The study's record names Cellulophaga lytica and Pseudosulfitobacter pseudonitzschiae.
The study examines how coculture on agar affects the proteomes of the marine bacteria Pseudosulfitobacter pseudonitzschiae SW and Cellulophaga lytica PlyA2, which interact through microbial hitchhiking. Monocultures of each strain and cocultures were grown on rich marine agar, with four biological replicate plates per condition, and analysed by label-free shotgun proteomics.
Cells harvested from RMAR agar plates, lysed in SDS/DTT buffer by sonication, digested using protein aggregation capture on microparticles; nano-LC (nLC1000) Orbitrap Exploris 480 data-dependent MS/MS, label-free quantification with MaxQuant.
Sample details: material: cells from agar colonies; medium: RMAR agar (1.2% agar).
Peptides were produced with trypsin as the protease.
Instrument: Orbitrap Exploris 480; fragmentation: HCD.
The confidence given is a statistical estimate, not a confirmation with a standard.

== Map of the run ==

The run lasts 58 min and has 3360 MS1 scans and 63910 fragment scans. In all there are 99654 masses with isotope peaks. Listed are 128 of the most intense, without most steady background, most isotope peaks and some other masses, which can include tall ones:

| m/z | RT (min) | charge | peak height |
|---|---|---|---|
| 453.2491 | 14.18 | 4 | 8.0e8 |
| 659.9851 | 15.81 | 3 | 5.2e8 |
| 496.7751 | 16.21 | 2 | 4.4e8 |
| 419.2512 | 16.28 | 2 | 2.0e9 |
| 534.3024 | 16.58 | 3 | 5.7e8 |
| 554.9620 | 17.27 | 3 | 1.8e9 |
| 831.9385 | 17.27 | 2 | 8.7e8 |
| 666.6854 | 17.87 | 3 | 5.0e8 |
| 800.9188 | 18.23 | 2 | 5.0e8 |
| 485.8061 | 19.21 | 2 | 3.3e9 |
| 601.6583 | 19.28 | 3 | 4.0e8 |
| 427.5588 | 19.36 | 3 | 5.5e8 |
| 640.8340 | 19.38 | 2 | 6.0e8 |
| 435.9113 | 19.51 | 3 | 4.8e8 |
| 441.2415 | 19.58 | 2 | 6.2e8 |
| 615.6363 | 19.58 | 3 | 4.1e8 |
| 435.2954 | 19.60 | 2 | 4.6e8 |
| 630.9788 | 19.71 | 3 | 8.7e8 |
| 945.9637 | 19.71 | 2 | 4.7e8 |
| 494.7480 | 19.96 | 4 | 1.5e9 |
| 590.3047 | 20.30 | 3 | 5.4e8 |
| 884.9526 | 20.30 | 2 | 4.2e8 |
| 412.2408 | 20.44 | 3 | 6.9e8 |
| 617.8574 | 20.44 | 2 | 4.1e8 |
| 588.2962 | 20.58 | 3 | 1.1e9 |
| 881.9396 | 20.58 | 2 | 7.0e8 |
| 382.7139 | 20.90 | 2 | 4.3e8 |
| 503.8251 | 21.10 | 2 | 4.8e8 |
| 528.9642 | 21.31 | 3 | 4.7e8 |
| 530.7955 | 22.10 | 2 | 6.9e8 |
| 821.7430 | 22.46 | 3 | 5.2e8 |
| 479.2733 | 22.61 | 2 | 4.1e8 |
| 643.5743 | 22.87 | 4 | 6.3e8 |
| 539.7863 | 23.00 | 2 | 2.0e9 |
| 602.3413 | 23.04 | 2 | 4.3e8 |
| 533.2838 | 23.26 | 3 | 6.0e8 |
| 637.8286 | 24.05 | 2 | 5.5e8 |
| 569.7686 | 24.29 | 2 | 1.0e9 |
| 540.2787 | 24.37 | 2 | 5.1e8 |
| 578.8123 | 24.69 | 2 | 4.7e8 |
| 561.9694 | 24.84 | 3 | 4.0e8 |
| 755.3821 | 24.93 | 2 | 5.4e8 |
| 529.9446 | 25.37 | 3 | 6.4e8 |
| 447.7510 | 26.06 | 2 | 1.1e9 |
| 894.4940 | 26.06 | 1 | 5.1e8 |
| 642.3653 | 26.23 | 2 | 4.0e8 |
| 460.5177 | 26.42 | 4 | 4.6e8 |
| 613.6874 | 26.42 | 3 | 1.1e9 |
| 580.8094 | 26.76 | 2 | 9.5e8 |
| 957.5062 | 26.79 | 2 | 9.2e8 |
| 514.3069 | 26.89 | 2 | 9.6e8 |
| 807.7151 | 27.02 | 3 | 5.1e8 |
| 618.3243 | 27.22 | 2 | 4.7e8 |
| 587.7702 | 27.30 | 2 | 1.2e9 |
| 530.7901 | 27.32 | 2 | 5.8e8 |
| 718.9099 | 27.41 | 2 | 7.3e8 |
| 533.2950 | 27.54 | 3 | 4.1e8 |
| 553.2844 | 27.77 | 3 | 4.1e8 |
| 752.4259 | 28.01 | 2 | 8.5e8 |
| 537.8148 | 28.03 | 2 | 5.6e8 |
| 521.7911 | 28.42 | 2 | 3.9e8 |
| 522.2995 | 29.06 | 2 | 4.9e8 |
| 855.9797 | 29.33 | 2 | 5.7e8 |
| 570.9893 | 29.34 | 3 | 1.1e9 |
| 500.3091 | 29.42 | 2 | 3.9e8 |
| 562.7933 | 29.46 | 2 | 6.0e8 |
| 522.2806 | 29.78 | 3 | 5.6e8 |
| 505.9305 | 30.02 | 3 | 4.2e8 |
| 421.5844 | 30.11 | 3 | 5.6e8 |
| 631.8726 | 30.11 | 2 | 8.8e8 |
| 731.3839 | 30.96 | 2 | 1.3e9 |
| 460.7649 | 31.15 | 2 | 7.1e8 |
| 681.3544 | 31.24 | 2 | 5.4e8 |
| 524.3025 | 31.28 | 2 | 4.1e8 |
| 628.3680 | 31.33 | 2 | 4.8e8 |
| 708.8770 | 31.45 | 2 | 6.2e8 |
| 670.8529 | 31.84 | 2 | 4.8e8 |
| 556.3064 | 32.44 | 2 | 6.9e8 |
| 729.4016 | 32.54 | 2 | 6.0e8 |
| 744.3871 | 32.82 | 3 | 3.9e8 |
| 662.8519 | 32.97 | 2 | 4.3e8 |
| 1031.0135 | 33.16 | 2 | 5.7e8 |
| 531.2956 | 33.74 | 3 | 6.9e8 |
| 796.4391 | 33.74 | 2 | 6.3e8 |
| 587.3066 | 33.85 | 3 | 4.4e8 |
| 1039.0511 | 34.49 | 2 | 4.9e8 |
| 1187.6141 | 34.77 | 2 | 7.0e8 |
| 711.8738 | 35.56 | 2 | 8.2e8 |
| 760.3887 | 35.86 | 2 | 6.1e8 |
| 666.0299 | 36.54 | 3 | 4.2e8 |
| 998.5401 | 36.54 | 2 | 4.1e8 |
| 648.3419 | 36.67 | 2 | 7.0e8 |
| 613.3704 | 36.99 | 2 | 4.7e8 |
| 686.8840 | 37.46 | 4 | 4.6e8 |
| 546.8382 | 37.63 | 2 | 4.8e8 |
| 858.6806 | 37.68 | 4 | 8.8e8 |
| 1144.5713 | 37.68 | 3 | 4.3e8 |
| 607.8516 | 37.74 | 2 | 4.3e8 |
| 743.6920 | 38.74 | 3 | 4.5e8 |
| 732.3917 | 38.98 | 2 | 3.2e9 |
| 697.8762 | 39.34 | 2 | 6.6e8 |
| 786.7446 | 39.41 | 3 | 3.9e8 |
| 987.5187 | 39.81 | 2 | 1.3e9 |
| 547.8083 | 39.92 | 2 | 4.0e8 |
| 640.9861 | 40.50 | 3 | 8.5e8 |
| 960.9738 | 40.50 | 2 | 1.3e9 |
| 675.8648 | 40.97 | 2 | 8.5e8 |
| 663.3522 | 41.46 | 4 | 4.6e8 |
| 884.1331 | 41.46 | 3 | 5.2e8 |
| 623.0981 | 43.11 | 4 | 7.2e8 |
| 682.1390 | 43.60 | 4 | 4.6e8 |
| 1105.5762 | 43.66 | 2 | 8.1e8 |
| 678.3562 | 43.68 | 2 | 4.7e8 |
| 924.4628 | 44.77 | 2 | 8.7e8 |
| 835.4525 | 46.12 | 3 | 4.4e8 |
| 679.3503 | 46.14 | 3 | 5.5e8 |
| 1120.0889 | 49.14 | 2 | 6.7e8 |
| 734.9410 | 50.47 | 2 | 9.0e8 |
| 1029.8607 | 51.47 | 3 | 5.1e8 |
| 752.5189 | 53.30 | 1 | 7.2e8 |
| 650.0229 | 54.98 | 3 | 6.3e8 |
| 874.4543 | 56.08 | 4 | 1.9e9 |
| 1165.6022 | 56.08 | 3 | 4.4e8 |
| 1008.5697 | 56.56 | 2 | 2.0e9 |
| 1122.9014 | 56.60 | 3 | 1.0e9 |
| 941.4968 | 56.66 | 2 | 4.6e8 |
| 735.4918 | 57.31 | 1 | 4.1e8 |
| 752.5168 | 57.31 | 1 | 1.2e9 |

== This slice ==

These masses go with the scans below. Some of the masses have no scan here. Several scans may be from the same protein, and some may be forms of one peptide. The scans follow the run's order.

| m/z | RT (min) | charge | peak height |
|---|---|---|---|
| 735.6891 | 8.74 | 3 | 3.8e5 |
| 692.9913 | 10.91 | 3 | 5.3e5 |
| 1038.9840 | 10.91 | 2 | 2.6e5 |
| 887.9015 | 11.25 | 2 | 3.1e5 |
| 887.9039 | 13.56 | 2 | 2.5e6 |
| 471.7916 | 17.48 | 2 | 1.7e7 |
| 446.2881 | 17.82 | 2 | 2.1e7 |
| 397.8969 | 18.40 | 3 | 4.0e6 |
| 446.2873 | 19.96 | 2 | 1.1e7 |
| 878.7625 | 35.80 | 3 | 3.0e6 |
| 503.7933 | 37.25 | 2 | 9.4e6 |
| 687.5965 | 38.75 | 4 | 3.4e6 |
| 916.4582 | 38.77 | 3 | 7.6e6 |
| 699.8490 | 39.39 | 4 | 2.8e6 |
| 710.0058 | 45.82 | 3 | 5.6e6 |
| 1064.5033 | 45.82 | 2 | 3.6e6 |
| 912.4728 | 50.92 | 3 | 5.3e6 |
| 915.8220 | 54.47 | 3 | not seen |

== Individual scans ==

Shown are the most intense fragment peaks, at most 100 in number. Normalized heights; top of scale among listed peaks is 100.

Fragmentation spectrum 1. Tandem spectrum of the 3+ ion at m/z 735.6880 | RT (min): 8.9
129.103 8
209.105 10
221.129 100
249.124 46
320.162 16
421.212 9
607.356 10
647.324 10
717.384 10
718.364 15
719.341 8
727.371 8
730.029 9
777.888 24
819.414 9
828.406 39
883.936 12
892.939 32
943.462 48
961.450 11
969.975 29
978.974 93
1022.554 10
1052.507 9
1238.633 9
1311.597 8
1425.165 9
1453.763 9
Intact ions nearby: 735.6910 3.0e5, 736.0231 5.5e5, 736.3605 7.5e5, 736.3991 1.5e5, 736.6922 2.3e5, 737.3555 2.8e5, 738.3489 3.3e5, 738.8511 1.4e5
What it could be:
  TFATETTTNSETNTEKSSKK | probable
Annotation:
| m/z | ion |
|---|---|
| 129.10 | y1-18 |
| 221.13 | a2 |
| 249.12 | b2 |
| 320.16 | b3 |
| 421.21 | b4 |
| 718.36 | y13-18(2+) |
| 727.37 | y13(2+) |
| 730.03 | p-17(3+) |
| 777.89 | y14(2+) |
| 819.41 | y15-18(2+) |
| 828.41 | y15(2+) |
| 883.94 | y16-18(2+) |
| 892.94 | y16(2+) |
| 943.46 | y17(2+) |
| 969.98 | y18-18(2+) |
| 978.97 | y18(2+) |
| 1022.55 | y9 |
| 1052.51 | y19(2+) |
| 1238.63 | y11 |

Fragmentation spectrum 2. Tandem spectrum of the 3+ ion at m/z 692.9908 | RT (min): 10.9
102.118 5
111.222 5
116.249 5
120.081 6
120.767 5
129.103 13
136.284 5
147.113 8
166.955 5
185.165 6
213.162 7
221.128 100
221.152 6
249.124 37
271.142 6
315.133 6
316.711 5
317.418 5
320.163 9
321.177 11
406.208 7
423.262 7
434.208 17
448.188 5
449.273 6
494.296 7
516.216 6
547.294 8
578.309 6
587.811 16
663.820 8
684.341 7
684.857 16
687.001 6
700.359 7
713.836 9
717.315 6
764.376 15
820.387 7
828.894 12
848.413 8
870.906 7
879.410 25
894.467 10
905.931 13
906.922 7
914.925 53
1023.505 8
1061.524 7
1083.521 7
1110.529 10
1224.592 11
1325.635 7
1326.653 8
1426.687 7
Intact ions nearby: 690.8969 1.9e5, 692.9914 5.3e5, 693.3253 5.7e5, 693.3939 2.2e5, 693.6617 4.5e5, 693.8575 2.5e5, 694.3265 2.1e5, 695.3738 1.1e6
Against scan 1, this peptide measures about 128.09 Da lighter. The peaks in common include that scan's b2 and b3. Shifted by that mass, divided by the ion's charge: scan 1's y9 to 894.47 (y8 here), y11 to 1110.53 (y10 here), y14(2+) to 713.84 (y13(2+) here), y16(2+) to 828.89 (y15(2+) here), y17(2+) to 879.41 (y16(2+) here).
What it could be:
  TFATETTTNSETNTEKSSK | secure
Annotation:
| m/z | ion |
|---|---|
| 120.08 | imm. F |
| 129.10 | y1-18 |
| 147.11 | y1 |
| 221.13 | a2 |
| 249.12 | b2 |
| 320.16 | b3 |
| 321.18 | y3 |
| 449.27 | y4 |
| 578.31 | y5 |
| 687.00 | p-18(3+) |
| 713.84 | y13(2+) |
| 828.89 | y15(2+) |
| 870.91 | y16-17(2+) |
| 879.41 | y16(2+) |
| 894.47 | y8 |
| 905.93 | y17-18(2+) |
| 914.93 | y17(2+) |
| 1023.51 | y9 |
| 1110.53 | y10 |
| 1224.59 | y11 |
| 1325.64 | y12 |
| 1426.69 | y13 |

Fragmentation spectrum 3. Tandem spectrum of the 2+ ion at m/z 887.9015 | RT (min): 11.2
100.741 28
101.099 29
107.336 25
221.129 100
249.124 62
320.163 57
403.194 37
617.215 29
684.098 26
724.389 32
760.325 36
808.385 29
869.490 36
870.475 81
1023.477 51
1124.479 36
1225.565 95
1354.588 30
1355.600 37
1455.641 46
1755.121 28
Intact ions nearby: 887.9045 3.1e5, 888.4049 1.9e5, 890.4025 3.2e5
Relative to scan 2, the neutral mass is about 302.16 Da lighter. The peaks in common include scan 2's b2 and b3. Shifted by that mass: that scan's y12 to 1023.48 (y9 here).
What it could be:
  TFATETTTNSETNTEK | probable
Annotation:
| m/z | ion |
|---|---|
| 221.13 | a2 |
| 249.12 | b2 |
| 320.16 | b3 |
| 403.19 | b4-18 |
| 1023.48 | y9 |
| 1225.57 | y11 |
| 1354.59 | y12 |
| 1355.60 | y12 13C |
| 1455.64 | y13 |

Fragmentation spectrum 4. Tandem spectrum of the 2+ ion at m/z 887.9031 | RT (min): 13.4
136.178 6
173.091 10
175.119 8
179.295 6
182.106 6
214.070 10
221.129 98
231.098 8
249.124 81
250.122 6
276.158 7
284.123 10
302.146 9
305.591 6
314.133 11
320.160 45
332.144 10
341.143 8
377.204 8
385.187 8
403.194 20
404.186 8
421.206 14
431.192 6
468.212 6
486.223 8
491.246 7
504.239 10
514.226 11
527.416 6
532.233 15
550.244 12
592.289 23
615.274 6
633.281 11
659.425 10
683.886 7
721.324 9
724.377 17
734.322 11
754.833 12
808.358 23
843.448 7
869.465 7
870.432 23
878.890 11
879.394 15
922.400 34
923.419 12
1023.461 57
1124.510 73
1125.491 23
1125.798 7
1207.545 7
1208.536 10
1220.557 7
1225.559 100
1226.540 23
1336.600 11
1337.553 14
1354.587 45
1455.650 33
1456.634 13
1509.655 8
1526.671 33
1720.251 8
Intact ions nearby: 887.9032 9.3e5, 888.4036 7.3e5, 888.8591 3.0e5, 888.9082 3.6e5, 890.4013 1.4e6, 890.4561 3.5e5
The same precursor as scan 3, but 2 min later. Recurring here: that scan's b2, b3, y9, y11, y12 and y13.
What it could be:
  TFATETTTNSETNTEK | secure
Annotation:
| m/z | ion |
|---|---|
| 173.09 | int. AT |
| 221.13 | a2 |
| 231.10 | int. TE |
| 249.12 | b2 |
| 276.16 | y2 |
| 302.15 | b3-18 |
| 314.13 | int. TET-18 |
| 320.16 | b3 |
| 332.14 | int. TET |
| 377.20 | y3 |
| 403.19 | b4-18 |
| 421.21 | b4 |
| 491.25 | y4 |
| 532.23 | b5-18 |
| 550.24 | b5 |
| 592.29 | y5 |
| 633.28 | b6-18 |
| 721.32 | y6 |
| 734.32 | b7-18 |
| 754.83 | y14-18(2+) |
| 808.36 | y7 |
| 878.89 | p-18(2+) |
| 879.39 | p-17(2+) |
| 922.40 | y8 |
| 1023.46 | y9 |
| 1124.51 | y10 |
| 1207.55 | y11-18 |
| 1208.54 | y11-17 |
| 1225.56 | y11 |
| 1336.60 | y12-18 |
| 1337.55 | y12-17 |
| 1354.59 | y12 |
| 1455.65 | y13 |
| 1509.66 | y14-17 |
| 1526.67 | y14 |

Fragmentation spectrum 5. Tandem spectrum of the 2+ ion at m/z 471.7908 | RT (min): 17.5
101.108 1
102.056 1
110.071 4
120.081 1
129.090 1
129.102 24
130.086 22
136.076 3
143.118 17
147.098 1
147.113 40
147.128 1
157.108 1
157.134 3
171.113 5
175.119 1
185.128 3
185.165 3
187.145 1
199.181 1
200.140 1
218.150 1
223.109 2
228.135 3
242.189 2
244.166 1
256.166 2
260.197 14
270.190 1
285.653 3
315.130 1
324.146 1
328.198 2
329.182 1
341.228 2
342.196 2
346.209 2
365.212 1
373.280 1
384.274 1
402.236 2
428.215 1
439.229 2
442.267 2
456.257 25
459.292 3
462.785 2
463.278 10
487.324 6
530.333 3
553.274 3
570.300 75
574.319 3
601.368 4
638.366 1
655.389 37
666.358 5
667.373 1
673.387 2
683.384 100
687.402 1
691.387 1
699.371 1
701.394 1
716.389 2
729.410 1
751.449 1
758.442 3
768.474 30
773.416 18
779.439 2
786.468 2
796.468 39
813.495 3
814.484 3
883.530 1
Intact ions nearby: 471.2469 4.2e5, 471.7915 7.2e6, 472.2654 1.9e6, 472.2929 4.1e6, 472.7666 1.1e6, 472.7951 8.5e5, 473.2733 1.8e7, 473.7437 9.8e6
What it could be:
  RLADNLIK | secure
Annotation:
| m/z | ion |
|---|---|
| 101.11 | imm. K |
| 129.10 | y1-18 |
| 130.09 | y1-17 |
| 147.11 | y1 |
| 157.13 | int. LA-28 |
| 185.13 | int. LA |
| 200.14 | int. NL-28 |
| 228.14 | int. NL |
| 242.19 | y2-18 |
| 244.17 | y4(2+) |
| 260.20 | y2 |
| 270.19 | b2 |
| 285.65 | b5(2+) |
| 341.23 | b3 |
| 342.20 | b6(2+) |
| 373.28 | y3 |
| 439.23 | b4-17 |
| 456.26 | b4 |
| 462.79 | p-18(2+) |
| 463.28 | p-17(2+) |
| 487.32 | y4 |
| 553.27 | b5-17 |
| 570.30 | b5 |
| 655.39 | a6 |
| 666.36 | b6-17 |
| 673.39 | y6 |
| 683.38 | b6 |
| 768.47 | a7 |
| 779.44 | b7-17 |
| 786.47 | y7 |
| 796.47 | b7 |

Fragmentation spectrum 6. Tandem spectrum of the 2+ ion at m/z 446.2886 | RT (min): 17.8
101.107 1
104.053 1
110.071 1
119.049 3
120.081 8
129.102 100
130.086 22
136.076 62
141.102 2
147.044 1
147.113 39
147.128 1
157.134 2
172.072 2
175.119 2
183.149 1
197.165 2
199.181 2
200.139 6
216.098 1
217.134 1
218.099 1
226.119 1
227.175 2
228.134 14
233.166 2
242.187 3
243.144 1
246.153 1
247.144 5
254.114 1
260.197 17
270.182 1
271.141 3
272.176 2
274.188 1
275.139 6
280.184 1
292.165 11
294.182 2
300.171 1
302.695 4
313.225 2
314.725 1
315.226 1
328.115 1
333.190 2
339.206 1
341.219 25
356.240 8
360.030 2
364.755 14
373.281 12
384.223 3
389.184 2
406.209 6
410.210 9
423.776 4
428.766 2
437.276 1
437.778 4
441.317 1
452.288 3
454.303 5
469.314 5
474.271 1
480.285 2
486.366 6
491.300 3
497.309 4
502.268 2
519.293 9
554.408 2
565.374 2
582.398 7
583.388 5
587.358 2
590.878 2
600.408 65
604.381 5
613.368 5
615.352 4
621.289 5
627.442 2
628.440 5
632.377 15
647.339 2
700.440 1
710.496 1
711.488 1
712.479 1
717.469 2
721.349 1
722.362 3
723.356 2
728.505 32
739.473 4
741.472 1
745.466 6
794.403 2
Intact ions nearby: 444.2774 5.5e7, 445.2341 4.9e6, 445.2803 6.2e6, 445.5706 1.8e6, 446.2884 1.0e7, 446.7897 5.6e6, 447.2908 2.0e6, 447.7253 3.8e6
What it could be:
  YKNILIK | probable
Annotation:
| m/z | ion |
|---|---|
| 101.11 | imm. K |
| 129.10 | y1-18 |
| 130.09 | y1-17 |
| 136.08 | imm. Y |
| 147.11 | y1 |
| 199.18 | int. IL-28 |
| 200.14 | int. NI-28 |
| 227.18 | int. IL |
| 228.13 | int. NI |
| 242.19 | y2-18 |
| 243.14 | int. KN |
| 260.20 | y2 |
| 275.14 | b2-17 |
| 292.17 | b2 |
| 341.22 | int. NIL |
| 356.24 | y6-17(2+) |
| 364.76 | y6(2+) |
| 373.28 | y3 |
| 389.18 | b3-17 |
| 406.21 | b3 |
| 437.78 | p-17(2+) |
| 454.30 | int. NILI |
| 469.31 | int. KNIL |
| 486.37 | y4 |
| 491.30 | a4 |
| 502.27 | b4-17 |
| 519.29 | b4 |
| 600.41 | y5 |
| 604.38 | a5 |
| 615.35 | b5-17 |
| 632.38 | b5 |
| 717.47 | a6 |
| 728.51 | y6 |
| 745.47 | b6 |

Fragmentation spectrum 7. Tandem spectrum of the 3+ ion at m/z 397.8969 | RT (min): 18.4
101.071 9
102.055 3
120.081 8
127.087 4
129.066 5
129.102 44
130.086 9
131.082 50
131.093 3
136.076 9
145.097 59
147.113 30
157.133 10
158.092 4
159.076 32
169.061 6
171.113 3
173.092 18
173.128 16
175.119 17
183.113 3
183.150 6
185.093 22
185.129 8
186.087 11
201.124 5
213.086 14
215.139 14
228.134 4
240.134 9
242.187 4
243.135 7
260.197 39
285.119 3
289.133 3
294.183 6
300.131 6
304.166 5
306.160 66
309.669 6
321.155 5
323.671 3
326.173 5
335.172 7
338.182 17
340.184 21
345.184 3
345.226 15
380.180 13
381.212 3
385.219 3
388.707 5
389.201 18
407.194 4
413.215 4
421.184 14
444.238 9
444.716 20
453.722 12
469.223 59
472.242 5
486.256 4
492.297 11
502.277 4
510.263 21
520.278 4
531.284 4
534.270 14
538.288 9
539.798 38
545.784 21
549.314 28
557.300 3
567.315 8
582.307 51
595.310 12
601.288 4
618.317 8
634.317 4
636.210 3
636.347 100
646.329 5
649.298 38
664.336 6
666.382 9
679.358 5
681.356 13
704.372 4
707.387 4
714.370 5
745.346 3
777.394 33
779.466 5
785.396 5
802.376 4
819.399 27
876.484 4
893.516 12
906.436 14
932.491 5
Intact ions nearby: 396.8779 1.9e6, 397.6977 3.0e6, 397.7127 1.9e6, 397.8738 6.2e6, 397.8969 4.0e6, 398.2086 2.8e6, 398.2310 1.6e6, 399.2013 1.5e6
What it could be:
  IGQNLKYDIK | probable
Annotation:
| m/z | ion |
|---|---|
| 101.07 | imm. Q |
| 129.10 | y1-18 |
| 130.09 | y1-17 |
| 136.08 | imm. Y |
| 147.11 | y1 |
| 171.11 | b2 |
| 242.19 | y2-18 |
| 260.20 | y2 |
| 385.22 | a4 |
| 413.22 | b4 |
| 502.28 | y8-18(2+) |
| 520.28 | y4-18 |
| 531.28 | y9-17(2+) |
| 538.29 | y4 |
| 539.80 | y9(2+) |
| 666.38 | y5 |
| 779.47 | y6 |
| 876.48 | y7-17 |
| 893.52 | y7 |
| 932.49 | b8 |
Another precursor seems to contribute: TALEKDIDMR/3 at m/z 397.87, with b2 173.09, y1 175.12, y2 306.16, y3 421.18, y4 534.27, y5 649.30, y6 777.39, y7 906.44

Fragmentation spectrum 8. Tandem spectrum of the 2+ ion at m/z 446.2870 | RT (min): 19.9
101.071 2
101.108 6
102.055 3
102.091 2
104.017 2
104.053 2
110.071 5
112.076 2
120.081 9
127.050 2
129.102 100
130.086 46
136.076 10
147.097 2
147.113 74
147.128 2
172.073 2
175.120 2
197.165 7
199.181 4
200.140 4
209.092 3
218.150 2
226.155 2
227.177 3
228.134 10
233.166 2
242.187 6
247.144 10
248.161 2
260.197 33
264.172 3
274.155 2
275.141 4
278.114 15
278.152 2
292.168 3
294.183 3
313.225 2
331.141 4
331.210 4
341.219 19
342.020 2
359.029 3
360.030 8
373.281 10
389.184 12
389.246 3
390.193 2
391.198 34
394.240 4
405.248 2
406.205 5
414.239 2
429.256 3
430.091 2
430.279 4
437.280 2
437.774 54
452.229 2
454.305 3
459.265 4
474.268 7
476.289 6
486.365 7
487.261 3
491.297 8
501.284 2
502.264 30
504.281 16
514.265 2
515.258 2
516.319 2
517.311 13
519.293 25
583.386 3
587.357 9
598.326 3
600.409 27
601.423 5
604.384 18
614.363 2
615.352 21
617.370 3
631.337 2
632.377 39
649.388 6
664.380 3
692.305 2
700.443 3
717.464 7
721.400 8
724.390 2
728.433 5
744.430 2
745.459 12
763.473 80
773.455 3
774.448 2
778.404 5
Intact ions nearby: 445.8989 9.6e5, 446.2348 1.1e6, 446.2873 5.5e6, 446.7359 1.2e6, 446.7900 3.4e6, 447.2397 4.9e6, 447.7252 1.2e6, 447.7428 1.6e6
What it could be:
  KYNLIIK | secure
Annotation:
| m/z | ion |
|---|---|
| 101.11 | a1 |
| 129.10 | y1-18 |
| 130.09 | y1-17 |
| 136.08 | imm. Y |
| 147.11 | y1 |
| 199.18 | int. LI-28 |
| 200.14 | int. NL-28 |
| 227.18 | int. LI |
| 228.13 | int. NL |
| 242.19 | y2-18 |
| 260.20 | y2 |
| 264.17 | a2 |
| 274.16 | b2-18 |
| 275.14 | b2-17 |
| 278.11 | int. YN |
| 292.17 | b2 |
| 341.22 | int. NLI |
| 373.28 | y3 |
| 389.18 | b3-17 |
| 391.20 | int. YNL |
| 406.21 | b3 |
| 437.28 | p-18(2+) |
| 437.77 | p-17(2+) |
| 454.31 | int. NLII |
| 486.37 | y4 |
| 491.30 | a4 |
| 501.28 | b4-18 |
| 502.26 | b4-17 |
| 504.28 | int. YNLI |
| 519.29 | b4 |
| 583.39 | y5-17 |
| 600.41 | y5 |
| 604.38 | a5 |
| 614.36 | b5-18 |
| 615.35 | b5-17 |
| 632.38 | b5 |
| 717.46 | a6 |
| 728.43 | b6-17 |
| 745.46 | b6 |
| 763.47 | y6 |

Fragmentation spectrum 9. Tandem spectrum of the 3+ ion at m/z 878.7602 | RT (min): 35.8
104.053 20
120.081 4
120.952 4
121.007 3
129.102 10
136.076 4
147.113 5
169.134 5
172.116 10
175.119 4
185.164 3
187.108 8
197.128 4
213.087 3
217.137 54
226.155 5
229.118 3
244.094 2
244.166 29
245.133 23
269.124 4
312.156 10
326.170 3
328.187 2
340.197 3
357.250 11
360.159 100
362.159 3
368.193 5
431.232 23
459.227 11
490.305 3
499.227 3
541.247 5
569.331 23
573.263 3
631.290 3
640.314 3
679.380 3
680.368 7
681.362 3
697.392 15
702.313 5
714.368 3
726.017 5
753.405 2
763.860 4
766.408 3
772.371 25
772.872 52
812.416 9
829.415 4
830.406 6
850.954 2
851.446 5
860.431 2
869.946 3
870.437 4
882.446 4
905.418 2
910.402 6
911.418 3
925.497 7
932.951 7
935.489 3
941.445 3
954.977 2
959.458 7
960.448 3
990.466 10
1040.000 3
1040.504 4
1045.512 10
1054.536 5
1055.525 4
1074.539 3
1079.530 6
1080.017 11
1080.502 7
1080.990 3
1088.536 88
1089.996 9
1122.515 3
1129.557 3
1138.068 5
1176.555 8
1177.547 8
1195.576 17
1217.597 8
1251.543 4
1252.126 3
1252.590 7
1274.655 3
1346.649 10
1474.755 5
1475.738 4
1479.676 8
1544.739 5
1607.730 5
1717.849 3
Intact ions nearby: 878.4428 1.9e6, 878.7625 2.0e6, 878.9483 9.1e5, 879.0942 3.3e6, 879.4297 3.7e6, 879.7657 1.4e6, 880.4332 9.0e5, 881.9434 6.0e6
What it could be:
  MLDVPVDFNEKEYELDQPDLPK | secure
Annotation:
| m/z | ion |
|---|---|
| 104.05 | imm. M |
| 120.08 | imm. F |
| 129.10 | y1-18 |
| 136.08 | imm. Y |
| 147.11 | y1 |
| 169.13 | int. VP-28 |
| 197.13 | int. VP |
| 213.09 | int. PD |
| 217.14 | a2 |
| 226.16 | y2-18 |
| 229.12 | int. LD |
| 244.09 | int. NE |
| 244.17 | y2 |
| 245.13 | b2 |
| 312.16 | int. DVP |
| 326.17 | int. PDL |
| 328.19 | int. LDV |
| 340.20 | y6-18(2+) |
| 357.25 | y3 |
| 360.16 | b3 |
| 431.23 | a4 |
| 459.23 | b4 |
| 569.33 | y5 |
| 679.38 | y6-18 |
| 680.37 | y6-17 |
| 697.39 | y6 |
| 702.31 | int. PVDFNE |
| 812.42 | y7 |
| 925.50 | y8 |
| 932.95 | y15(2+) |
| 960.45 | b16-18(2+) |
| 990.47 | y16(2+) |
| 1040.00 | y17(2+) |
| 1040.50 | y17(2+) 13C |
| 1054.54 | y9 |
| 1079.53 | y18-18(2+) |
| 1080.02 | y18-17(2+) |
| 1088.54 | y18(2+) |
| 1129.56 | y19-17(2+) |
| 1138.07 | y19(2+) |
| 1195.58 | y20(2+) |
| 1217.60 | y10 |
| 1252.13 | y21(2+) |
| 1346.65 | y11 |
| 1474.76 | y12 |
| 1717.85 | y14 |

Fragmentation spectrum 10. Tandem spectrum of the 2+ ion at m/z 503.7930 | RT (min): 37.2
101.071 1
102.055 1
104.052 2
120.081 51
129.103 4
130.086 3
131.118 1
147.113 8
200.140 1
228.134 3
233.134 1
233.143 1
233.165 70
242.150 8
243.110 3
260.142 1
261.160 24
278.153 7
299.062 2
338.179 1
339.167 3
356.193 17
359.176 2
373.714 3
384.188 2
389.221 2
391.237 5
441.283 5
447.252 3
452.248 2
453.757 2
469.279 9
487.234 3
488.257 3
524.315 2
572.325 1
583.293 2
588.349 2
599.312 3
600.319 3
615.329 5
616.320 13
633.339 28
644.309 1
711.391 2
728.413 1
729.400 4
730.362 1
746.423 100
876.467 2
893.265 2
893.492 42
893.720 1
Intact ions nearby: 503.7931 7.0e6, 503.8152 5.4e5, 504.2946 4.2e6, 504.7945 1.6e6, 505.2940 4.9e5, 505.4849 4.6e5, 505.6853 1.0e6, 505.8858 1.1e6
What it could be:
  LFLQNLMK | secure
Annotation:
| m/z | ion |
|---|---|
| 101.07 | imm. Q |
| 104.05 | imm. M |
| 120.08 | imm. F |
| 129.10 | y1-18 |
| 130.09 | y1-17 |
| 147.11 | y1 |
| 200.14 | int. NL-28 |
| 228.13 | int. NL |
| 233.17 | a2 |
| 242.15 | int. LQ |
| 243.11 | int. QN |
| 260.14 | y2-18 |
| 261.16 | b2 |
| 278.15 | y2 |
| 356.19 | int. LQN |
| 359.18 | int. NLM |
| 373.71 | y6(2+) |
| 389.22 | int. FLQ |
| 391.24 | y3 |
| 447.25 | y7(2+) |
| 469.28 | int. LQNL |
| 487.23 | int. QNLM |
| 488.26 | y4-17 |
| 599.31 | b5-17 |
| 633.34 | y5 |
| 729.40 | y6-17 |
| 746.42 | y6 |
| 876.47 | y7-17 |
| 893.49 | y7 |

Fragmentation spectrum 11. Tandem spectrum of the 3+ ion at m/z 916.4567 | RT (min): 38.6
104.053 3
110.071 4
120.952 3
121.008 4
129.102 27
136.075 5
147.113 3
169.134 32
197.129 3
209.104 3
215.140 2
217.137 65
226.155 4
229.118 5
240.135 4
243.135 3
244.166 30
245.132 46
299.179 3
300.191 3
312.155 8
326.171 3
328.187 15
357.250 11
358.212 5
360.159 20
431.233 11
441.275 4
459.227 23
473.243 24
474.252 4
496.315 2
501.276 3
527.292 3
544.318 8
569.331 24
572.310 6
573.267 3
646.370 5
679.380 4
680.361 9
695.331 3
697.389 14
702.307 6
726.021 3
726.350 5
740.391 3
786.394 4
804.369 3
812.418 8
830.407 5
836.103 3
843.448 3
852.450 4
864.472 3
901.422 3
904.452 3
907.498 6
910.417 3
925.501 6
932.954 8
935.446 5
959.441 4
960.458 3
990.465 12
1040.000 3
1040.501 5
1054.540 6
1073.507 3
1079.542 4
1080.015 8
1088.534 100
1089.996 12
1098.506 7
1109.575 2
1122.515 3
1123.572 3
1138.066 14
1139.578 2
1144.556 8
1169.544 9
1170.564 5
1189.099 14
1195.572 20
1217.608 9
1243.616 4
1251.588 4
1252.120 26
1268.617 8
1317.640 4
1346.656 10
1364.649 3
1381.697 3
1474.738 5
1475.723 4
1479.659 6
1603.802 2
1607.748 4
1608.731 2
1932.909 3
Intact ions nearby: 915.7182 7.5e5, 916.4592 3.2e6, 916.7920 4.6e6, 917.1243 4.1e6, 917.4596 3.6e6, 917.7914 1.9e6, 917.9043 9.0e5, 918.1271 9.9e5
Compared with scan 9, this peptide measures about 113.09 Da heavier. Recurring here: that scan's y12, y15(2+), y16(2+), y17(2+), y18(2+), y19(2+), y20(2+) and y21(2+). Shifted by that mass: that scan's b2 to 358.21 (b3 here), b3 to 473.24 (b4 here), b4 to 572.31 (b5 here).
What it could be:
  IMLDVPVDFNEKEYELDQPDLPK | secure
Annotation:
| m/z | ion |
|---|---|
| 104.05 | imm. M |
| 129.10 | y1-18 |
| 136.08 | imm. Y |
| 147.11 | y1 |
| 169.13 | int. VP-28 |
| 197.13 | int. VP |
| 215.14 | int. EL-28 |
| 217.14 | a2 |
| 226.16 | y2-18 |
| 229.12 | int. LD |
| 243.14 | int. EL |
| 244.17 | y2 |
| 245.13 | b2 |
| 312.16 | int. DVP |
| 326.17 | int. PDL |
| 328.19 | int. LDV |
| 357.25 | y3 |
| 358.21 | b3 |
| 360.16 | int. MLD |
| 459.23 | int. MLDV |
| 473.24 | b4 |
| 544.32 | a5 |
| 569.33 | y5 |
| 572.31 | b5 |
| 573.27 | int. PVDFN |
| 679.38 | y6-18 |
| 680.36 | y6-17 |
| 697.39 | y6 |
| 702.31 | int. PVDFNE |
| 812.42 | y7 |
| 907.50 | y8-18 |
| 925.50 | y8 |
| 932.95 | y15(2+) |
| 990.47 | y16(2+) |
| 1040.00 | y17(2+) |
| 1040.50 | y17(2+) 13C |
| 1054.54 | y9 |
| 1080.02 | y18-17(2+) |
| 1088.53 | y18(2+) |
| 1138.07 | y19(2+) |
| 1144.56 | b10 |
| 1195.57 | y20(2+) |
| 1217.61 | y10 |
| 1252.12 | y21(2+) |
| 1317.64 | y22(2+) |
| 1346.66 | y11 |
| 1474.74 | y12 |
| 1603.80 | y13 |

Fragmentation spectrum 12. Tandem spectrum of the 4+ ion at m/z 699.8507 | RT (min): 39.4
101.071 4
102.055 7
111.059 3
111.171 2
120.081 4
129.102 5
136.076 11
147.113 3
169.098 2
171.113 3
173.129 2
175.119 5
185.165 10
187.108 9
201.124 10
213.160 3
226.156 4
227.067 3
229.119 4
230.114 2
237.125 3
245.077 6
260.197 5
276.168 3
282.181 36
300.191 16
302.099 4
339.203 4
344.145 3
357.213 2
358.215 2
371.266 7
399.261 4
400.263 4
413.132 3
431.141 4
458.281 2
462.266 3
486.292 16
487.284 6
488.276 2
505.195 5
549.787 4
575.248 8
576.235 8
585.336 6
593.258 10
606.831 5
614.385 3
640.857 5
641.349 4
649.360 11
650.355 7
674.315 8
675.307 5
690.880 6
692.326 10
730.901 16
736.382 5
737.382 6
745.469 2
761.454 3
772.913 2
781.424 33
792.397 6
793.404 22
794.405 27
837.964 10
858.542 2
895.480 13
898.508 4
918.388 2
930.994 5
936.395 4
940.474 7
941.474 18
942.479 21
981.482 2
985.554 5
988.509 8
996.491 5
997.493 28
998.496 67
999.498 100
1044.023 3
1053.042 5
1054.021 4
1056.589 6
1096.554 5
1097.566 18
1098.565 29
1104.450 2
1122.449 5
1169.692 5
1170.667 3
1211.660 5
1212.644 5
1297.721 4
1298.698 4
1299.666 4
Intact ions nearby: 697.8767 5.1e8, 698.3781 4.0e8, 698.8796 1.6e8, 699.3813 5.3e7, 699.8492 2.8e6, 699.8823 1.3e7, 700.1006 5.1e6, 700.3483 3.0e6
What it could be:
  QTEYAVEDADITYQLASHFKPELK | secure
Annotation:
| m/z | ion |
|---|---|
| 101.07 | a1 |
| 102.06 | imm. E |
| 120.08 | imm. F |
| 129.10 | y1-18 |
| 136.08 | imm. Y |
| 147.11 | y1 |
| 230.11 | b2 |
| 260.20 | y2 |
| 302.10 | int. DAD |
| 344.15 | int. VED |
| 431.14 | int. EDAD |
| 486.29 | y4 |
| 505.20 | b4-17 |
| 575.25 | b5-18 |
| 576.24 | b5-17 |
| 585.34 | y10(2+) |
| 593.26 | b5 |
| 614.39 | y5 |
| 640.86 | y11-17(2+) |
| 649.36 | y11(2+) |
| 674.32 | b6-18 |
| 675.31 | b6-17 |
| 692.33 | b6 |
| 730.90 | y12(2+) |
| 761.45 | y6 |
| 772.91 | y13-17(2+) |
| 781.42 | y13(2+) |
| 837.96 | y14(2+) |
| 895.48 | y15(2+) |
| 898.51 | y7 |
| 918.39 | b8-18 |
| 930.99 | y16(2+) |
| 936.40 | b8 |
| 985.55 | y8 |
| 988.51 | y17(2+) |
| 1044.02 | y18-18(2+) |
| 1053.04 | y18(2+) |
| 1056.59 | y9 |
| 1104.45 | b10-18 |
| 1122.45 | b10 |
| 1297.72 | y11 |

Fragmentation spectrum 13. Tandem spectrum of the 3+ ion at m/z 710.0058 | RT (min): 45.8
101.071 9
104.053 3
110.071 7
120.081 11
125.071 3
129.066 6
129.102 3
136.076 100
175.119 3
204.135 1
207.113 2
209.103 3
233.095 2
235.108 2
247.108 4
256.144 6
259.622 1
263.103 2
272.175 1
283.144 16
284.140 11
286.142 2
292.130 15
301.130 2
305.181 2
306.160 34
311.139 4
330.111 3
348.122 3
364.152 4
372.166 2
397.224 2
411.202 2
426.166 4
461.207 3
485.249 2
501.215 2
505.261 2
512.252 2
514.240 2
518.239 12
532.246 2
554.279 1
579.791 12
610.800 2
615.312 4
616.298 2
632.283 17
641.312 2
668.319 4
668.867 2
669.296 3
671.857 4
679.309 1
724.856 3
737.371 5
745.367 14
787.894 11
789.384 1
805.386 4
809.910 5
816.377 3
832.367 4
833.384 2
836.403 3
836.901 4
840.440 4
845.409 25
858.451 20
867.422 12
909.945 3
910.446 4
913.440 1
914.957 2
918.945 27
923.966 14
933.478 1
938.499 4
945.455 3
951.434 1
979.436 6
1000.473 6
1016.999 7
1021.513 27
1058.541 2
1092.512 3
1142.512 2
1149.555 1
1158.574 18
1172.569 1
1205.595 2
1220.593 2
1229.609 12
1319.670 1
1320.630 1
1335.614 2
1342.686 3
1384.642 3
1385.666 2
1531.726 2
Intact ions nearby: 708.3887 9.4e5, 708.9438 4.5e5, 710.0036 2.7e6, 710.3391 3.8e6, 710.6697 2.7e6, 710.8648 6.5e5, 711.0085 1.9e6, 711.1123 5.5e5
What it could be:
  GAYFDTMLAHYLINPDMR | secure
Annotation:
| m/z | ion |
|---|---|
| 101.07 | a2 |
| 104.05 | imm. M |
| 110.07 | imm. H |
| 120.08 | imm. F |
| 129.07 | b2 |
| 136.08 | imm. Y |
| 175.12 | y1 |
| 207.11 | int. AY-28 |
| 209.10 | int. AH |
| 233.10 | int. TM |
| 235.11 | int. AY |
| 259.62 | y4(2+) |
| 263.10 | int. FD |
| 283.14 | int. YF-28 |
| 292.13 | b3 |
| 301.13 | int. HY |
| 306.16 | y2 |
| 311.14 | int. YF |
| 330.11 | int. DTM-18 |
| 348.12 | int. DTM |
| 364.15 | int. FDT |
| 372.17 | int. AHY |
| 426.17 | int. YFD |
| 461.21 | int. DTML |
| 485.25 | int. LAHY |
| 501.22 | y4-17 |
| 518.24 | y4 |
| 579.79 | y9(2+) |
| 615.31 | y10(2+) |
| 632.28 | y5 |
| 671.86 | y11(2+) |
| 737.37 | y12(2+) |
| 745.37 | y6 |
| 787.89 | y13(2+) |
| 836.40 | y14-18(2+) |
| 836.90 | y14-17(2+) |
| 840.44 | y7-18 |
| 845.41 | y14(2+) |
| 858.45 | y7 |
| 909.95 | y15-18(2+) |
| 910.45 | y15-18(2+) 13C |
| 918.95 | y15(2+) |
| 1000.47 | y16(2+) |
| 1021.51 | y8 |
| 1158.57 | y9 |
| 1229.61 | y10 |
| 1342.69 | y11 |

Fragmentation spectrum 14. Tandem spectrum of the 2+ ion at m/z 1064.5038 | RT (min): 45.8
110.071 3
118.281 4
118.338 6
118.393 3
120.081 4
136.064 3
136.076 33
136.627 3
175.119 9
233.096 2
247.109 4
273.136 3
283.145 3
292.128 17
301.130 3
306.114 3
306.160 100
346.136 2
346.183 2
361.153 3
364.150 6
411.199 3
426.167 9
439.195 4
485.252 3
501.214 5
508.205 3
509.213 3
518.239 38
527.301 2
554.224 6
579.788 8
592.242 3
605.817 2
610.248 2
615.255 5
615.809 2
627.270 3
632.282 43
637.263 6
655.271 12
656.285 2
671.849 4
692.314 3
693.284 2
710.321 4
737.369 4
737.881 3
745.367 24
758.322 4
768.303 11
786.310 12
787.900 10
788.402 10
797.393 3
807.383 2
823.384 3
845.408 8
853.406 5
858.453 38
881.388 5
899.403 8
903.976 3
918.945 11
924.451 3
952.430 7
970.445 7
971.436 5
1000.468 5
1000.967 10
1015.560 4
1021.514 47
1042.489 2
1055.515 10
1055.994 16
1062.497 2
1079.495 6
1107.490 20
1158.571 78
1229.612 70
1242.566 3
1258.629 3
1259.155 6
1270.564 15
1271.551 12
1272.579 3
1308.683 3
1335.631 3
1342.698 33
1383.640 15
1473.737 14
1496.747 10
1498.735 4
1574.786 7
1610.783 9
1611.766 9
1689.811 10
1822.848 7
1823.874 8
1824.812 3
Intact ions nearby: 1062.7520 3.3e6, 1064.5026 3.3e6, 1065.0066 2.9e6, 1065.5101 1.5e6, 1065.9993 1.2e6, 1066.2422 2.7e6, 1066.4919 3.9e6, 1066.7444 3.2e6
The same neutral mass as scan 13, in a different charge state and at about the same time. Shared peaks include scan 13's y10, y11, y11(2+), y12(2+), y13(2+), y14(2+), y15(2+) and y16(2+).
What it could be:
  GAYFDTMLAHYLINPDMR | secure
Annotation:
| m/z | ion |
|---|---|
| 110.07 | imm. H |
| 120.08 | imm. F |
| 136.08 | imm. Y |
| 175.12 | y1 |
| 233.10 | int. TM |
| 273.14 | int. HY-28 |
| 292.13 | b3 |
| 301.13 | int. HY |
| 306.16 | y2 |
| 364.15 | int. FDT |
| 426.17 | int. YFD |
| 439.20 | b4 |
| 485.25 | int. LAHY |
| 501.21 | y4-17 |
| 518.24 | y4 |
| 527.30 | int. HYLI |
| 554.22 | b5 |
| 579.79 | y9(2+) |
| 615.26 | y5-17 |
| 632.28 | y5 |
| 637.26 | b6-18 |
| 655.27 | b6 |
| 671.85 | y11(2+) |
| 692.31 | b12(2+) |
| 737.37 | y12(2+) |
| 745.37 | y6 |
| 758.32 | a7 |
| 768.30 | b7-18 |
| 786.31 | b7 |
| 787.90 | y13(2+) |
| 788.40 | y13(2+) 13C |
| 845.41 | y14(2+) |
| 858.45 | y7 |
| 881.39 | b8-18 |
| 899.40 | b8 |
| 918.95 | y15(2+) |
| 952.43 | b9-18 |
| 970.45 | b9 |
| 1000.47 | y16(2+) |
| 1000.97 | y16(2+) 13C |
| 1021.51 | y8 |
| 1055.52 | p-18(2+) |
| 1055.99 | p-17(2+) |
| 1079.50 | a10 |
| 1107.49 | b10 |
| 1158.57 | y9 |
| 1229.61 | y10 |
| 1242.57 | a11 |
| 1270.56 | b11 |
| 1342.70 | y11 |
| 1383.64 | b12 |
| 1473.74 | y12 |
| 1496.75 | b13 |
| 1574.79 | y13 |
| 1610.78 | b14 |
| 1689.81 | y14 |
| 1822.85 | b16 |

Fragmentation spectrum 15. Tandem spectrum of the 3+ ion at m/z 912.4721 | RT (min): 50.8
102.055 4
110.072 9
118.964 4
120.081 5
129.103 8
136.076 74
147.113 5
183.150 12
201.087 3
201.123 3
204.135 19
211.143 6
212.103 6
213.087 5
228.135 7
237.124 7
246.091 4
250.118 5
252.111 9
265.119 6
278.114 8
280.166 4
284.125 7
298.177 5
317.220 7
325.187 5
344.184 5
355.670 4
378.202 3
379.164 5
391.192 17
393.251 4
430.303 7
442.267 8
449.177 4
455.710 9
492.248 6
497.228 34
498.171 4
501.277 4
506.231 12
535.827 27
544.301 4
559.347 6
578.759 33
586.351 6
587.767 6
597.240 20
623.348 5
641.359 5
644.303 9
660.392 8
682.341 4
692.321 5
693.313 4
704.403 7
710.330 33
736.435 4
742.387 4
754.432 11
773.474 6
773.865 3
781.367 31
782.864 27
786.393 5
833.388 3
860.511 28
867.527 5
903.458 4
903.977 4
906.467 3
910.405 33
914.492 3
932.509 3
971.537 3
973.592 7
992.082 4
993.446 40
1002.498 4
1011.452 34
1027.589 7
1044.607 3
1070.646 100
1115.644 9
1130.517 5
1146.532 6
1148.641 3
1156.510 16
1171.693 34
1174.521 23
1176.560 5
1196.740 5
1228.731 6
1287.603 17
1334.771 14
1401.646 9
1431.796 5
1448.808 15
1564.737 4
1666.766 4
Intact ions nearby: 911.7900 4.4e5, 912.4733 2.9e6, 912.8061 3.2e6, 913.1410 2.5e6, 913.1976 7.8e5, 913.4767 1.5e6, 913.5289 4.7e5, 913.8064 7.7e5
What it could be:
  HNMDVLAETYLNYTPISITELIGK | secure
Annotation:
| m/z | ion |
|---|---|
| 102.06 | imm. E |
| 110.07 | imm. H |
| 129.10 | y1-18 |
| 136.08 | imm. Y |
| 147.11 | y1 |
| 183.15 | int. PI-28 |
| 201.09 | int. AE |
| 201.12 | int. IS |
| 204.14 | y2 |
| 211.14 | int. PI |
| 228.14 | int. LN |
| 237.12 | int. TY-28 |
| 246.09 | int. NM |
| 250.12 | int. NY-28 |
| 252.11 | b2 |
| 265.12 | int. TY |
| 278.11 | int. NY |
| 280.17 | int. PIS-18 |
| 298.18 | int. PIS |
| 317.22 | y3 |
| 344.18 | int. ITE |
| 355.67 | b6(2+) |
| 378.20 | int. TYL |
| 379.16 | int. NYT |
| 391.19 | b7(2+) |
| 430.30 | y4 |
| 455.71 | b8(2+) |
| 492.25 | int. TYLN |
| 497.23 | b9-18(2+) |
| 498.17 | b4 |
| 506.23 | b9(2+) |
| 535.83 | y10(2+) |
| 559.35 | y5 |
| 578.76 | b10-18(2+) |
| 586.35 | y11(2+) |
| 587.77 | b10(2+) |
| 597.24 | b5 |
| 644.30 | b11(2+) |
| 660.39 | y6 |
| 692.32 | b6-18 |
| 693.31 | b6-17 |
| 710.33 | b6 |
| 773.47 | y7 |
| 773.87 | b13-18(2+) |
| 781.37 | b7 |
| 782.86 | b13(2+) |
| 833.39 | b14(2+) |
| 860.51 | y8 |
| 906.47 | p-18(3+) |
| 910.41 | b8 |
| 973.59 | y9 |
| 993.45 | b9-18 |
| 1011.45 | b9 |
| 1070.65 | y10 |
| 1146.53 | a10 |
| 1156.51 | b10-18 |
| 1171.69 | y11 |
| 1174.52 | b10 |
| 1287.60 | b11 |
| 1334.77 | y12 |
| 1401.65 | b12 |
| 1431.80 | y13-17 |
| 1448.81 | y13 |
| 1564.74 | b13 |

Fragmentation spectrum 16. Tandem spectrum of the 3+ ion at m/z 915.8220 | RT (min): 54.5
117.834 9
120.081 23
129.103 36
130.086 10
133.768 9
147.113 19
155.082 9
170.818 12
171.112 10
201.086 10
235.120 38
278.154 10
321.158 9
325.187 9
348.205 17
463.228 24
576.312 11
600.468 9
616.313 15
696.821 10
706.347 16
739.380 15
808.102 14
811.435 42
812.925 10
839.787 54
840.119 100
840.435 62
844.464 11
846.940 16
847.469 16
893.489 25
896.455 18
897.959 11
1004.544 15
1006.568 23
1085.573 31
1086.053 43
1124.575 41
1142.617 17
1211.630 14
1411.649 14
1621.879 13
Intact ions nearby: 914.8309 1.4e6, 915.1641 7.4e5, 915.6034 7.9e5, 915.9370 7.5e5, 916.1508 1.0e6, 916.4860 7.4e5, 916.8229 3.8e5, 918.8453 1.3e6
Relative to scan 10, the neutral mass is about 1738.87 Da heavier. The peaks in common include that scan's y1, y2 and y7.
What it could be:
  DIPHIYQSVAPGMAMKLFLQNLMK | probable
Annotation:
| m/z | ion |
|---|---|
| 120.08 | imm. F |
| 129.10 | y1-18 |
| 130.09 | y1-17 |
| 147.11 | y1 |
| 278.15 | y2 |
| 325.19 | int. VAPG |
| 348.21 | int. IPH |
| 463.23 | b4 |
| 576.31 | b5 |
| 616.31 | y5-17 |
| 696.82 | b13-17(2+) |
| 739.38 | b6 |
| 811.44 | y14(2+) |
| 846.94 | y15(2+) |
| 893.49 | y7 |
| 1006.57 | y8 |
| 1085.57 | y19(2+) |
| 1124.58 | b10 |
| 1621.88 | y14 |

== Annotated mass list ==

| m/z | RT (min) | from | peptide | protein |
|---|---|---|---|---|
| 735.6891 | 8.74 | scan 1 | TFATETTTNSETNTEKSSKK | polA |
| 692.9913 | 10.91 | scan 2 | TFATETTTNSETNTEKSSK | polA |
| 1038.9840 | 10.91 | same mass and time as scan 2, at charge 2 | TFATETTTNSETNTEKSSK | polA |
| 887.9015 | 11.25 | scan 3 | TFATETTTNSETNTEK | polA |
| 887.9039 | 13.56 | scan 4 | TFATETTTNSETNTEK | polA |
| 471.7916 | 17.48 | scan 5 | RLADNLIK | polA |
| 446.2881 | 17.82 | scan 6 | YKNILIK | - |
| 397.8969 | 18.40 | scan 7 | IGQNLKYDIK | polA |
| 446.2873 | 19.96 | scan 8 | KYNLIIK | polA |
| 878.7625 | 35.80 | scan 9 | MLDVPVDFNEKEYELDQPDLPK | polA |
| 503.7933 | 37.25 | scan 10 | LFLQNLMK | polA |
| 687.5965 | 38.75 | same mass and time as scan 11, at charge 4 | IMLDVPVDFNEKEYELDQPDLPK | polA |
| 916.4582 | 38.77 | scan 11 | IMLDVPVDFNEKEYELDQPDLPK | polA |
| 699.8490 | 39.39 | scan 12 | QTEYAVEDADITYQLASHFKPELK | polA |
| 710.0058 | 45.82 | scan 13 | GAYFDTMLAHYLINPDMR | polA |
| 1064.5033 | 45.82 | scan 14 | GAYFDTMLAHYLINPDMR | polA |
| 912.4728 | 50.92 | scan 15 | HNMDVLAETYLNYTPISITELIGK | polA |
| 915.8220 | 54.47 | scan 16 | DIPHIYQSVAPGMAMKLFLQNLMK | polA |

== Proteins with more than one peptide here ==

- Scans 1, 2, 3, 4, 5, 7, 8, 9, 10, 11, 12, 13, 14, 15 and 16: 13 peptides of DNA polymerase I (polA, F0RC33). These scans cover residues 249-271, 283-310, 348-371, 434-443, 447-495 and 511-534 of its 946 residues.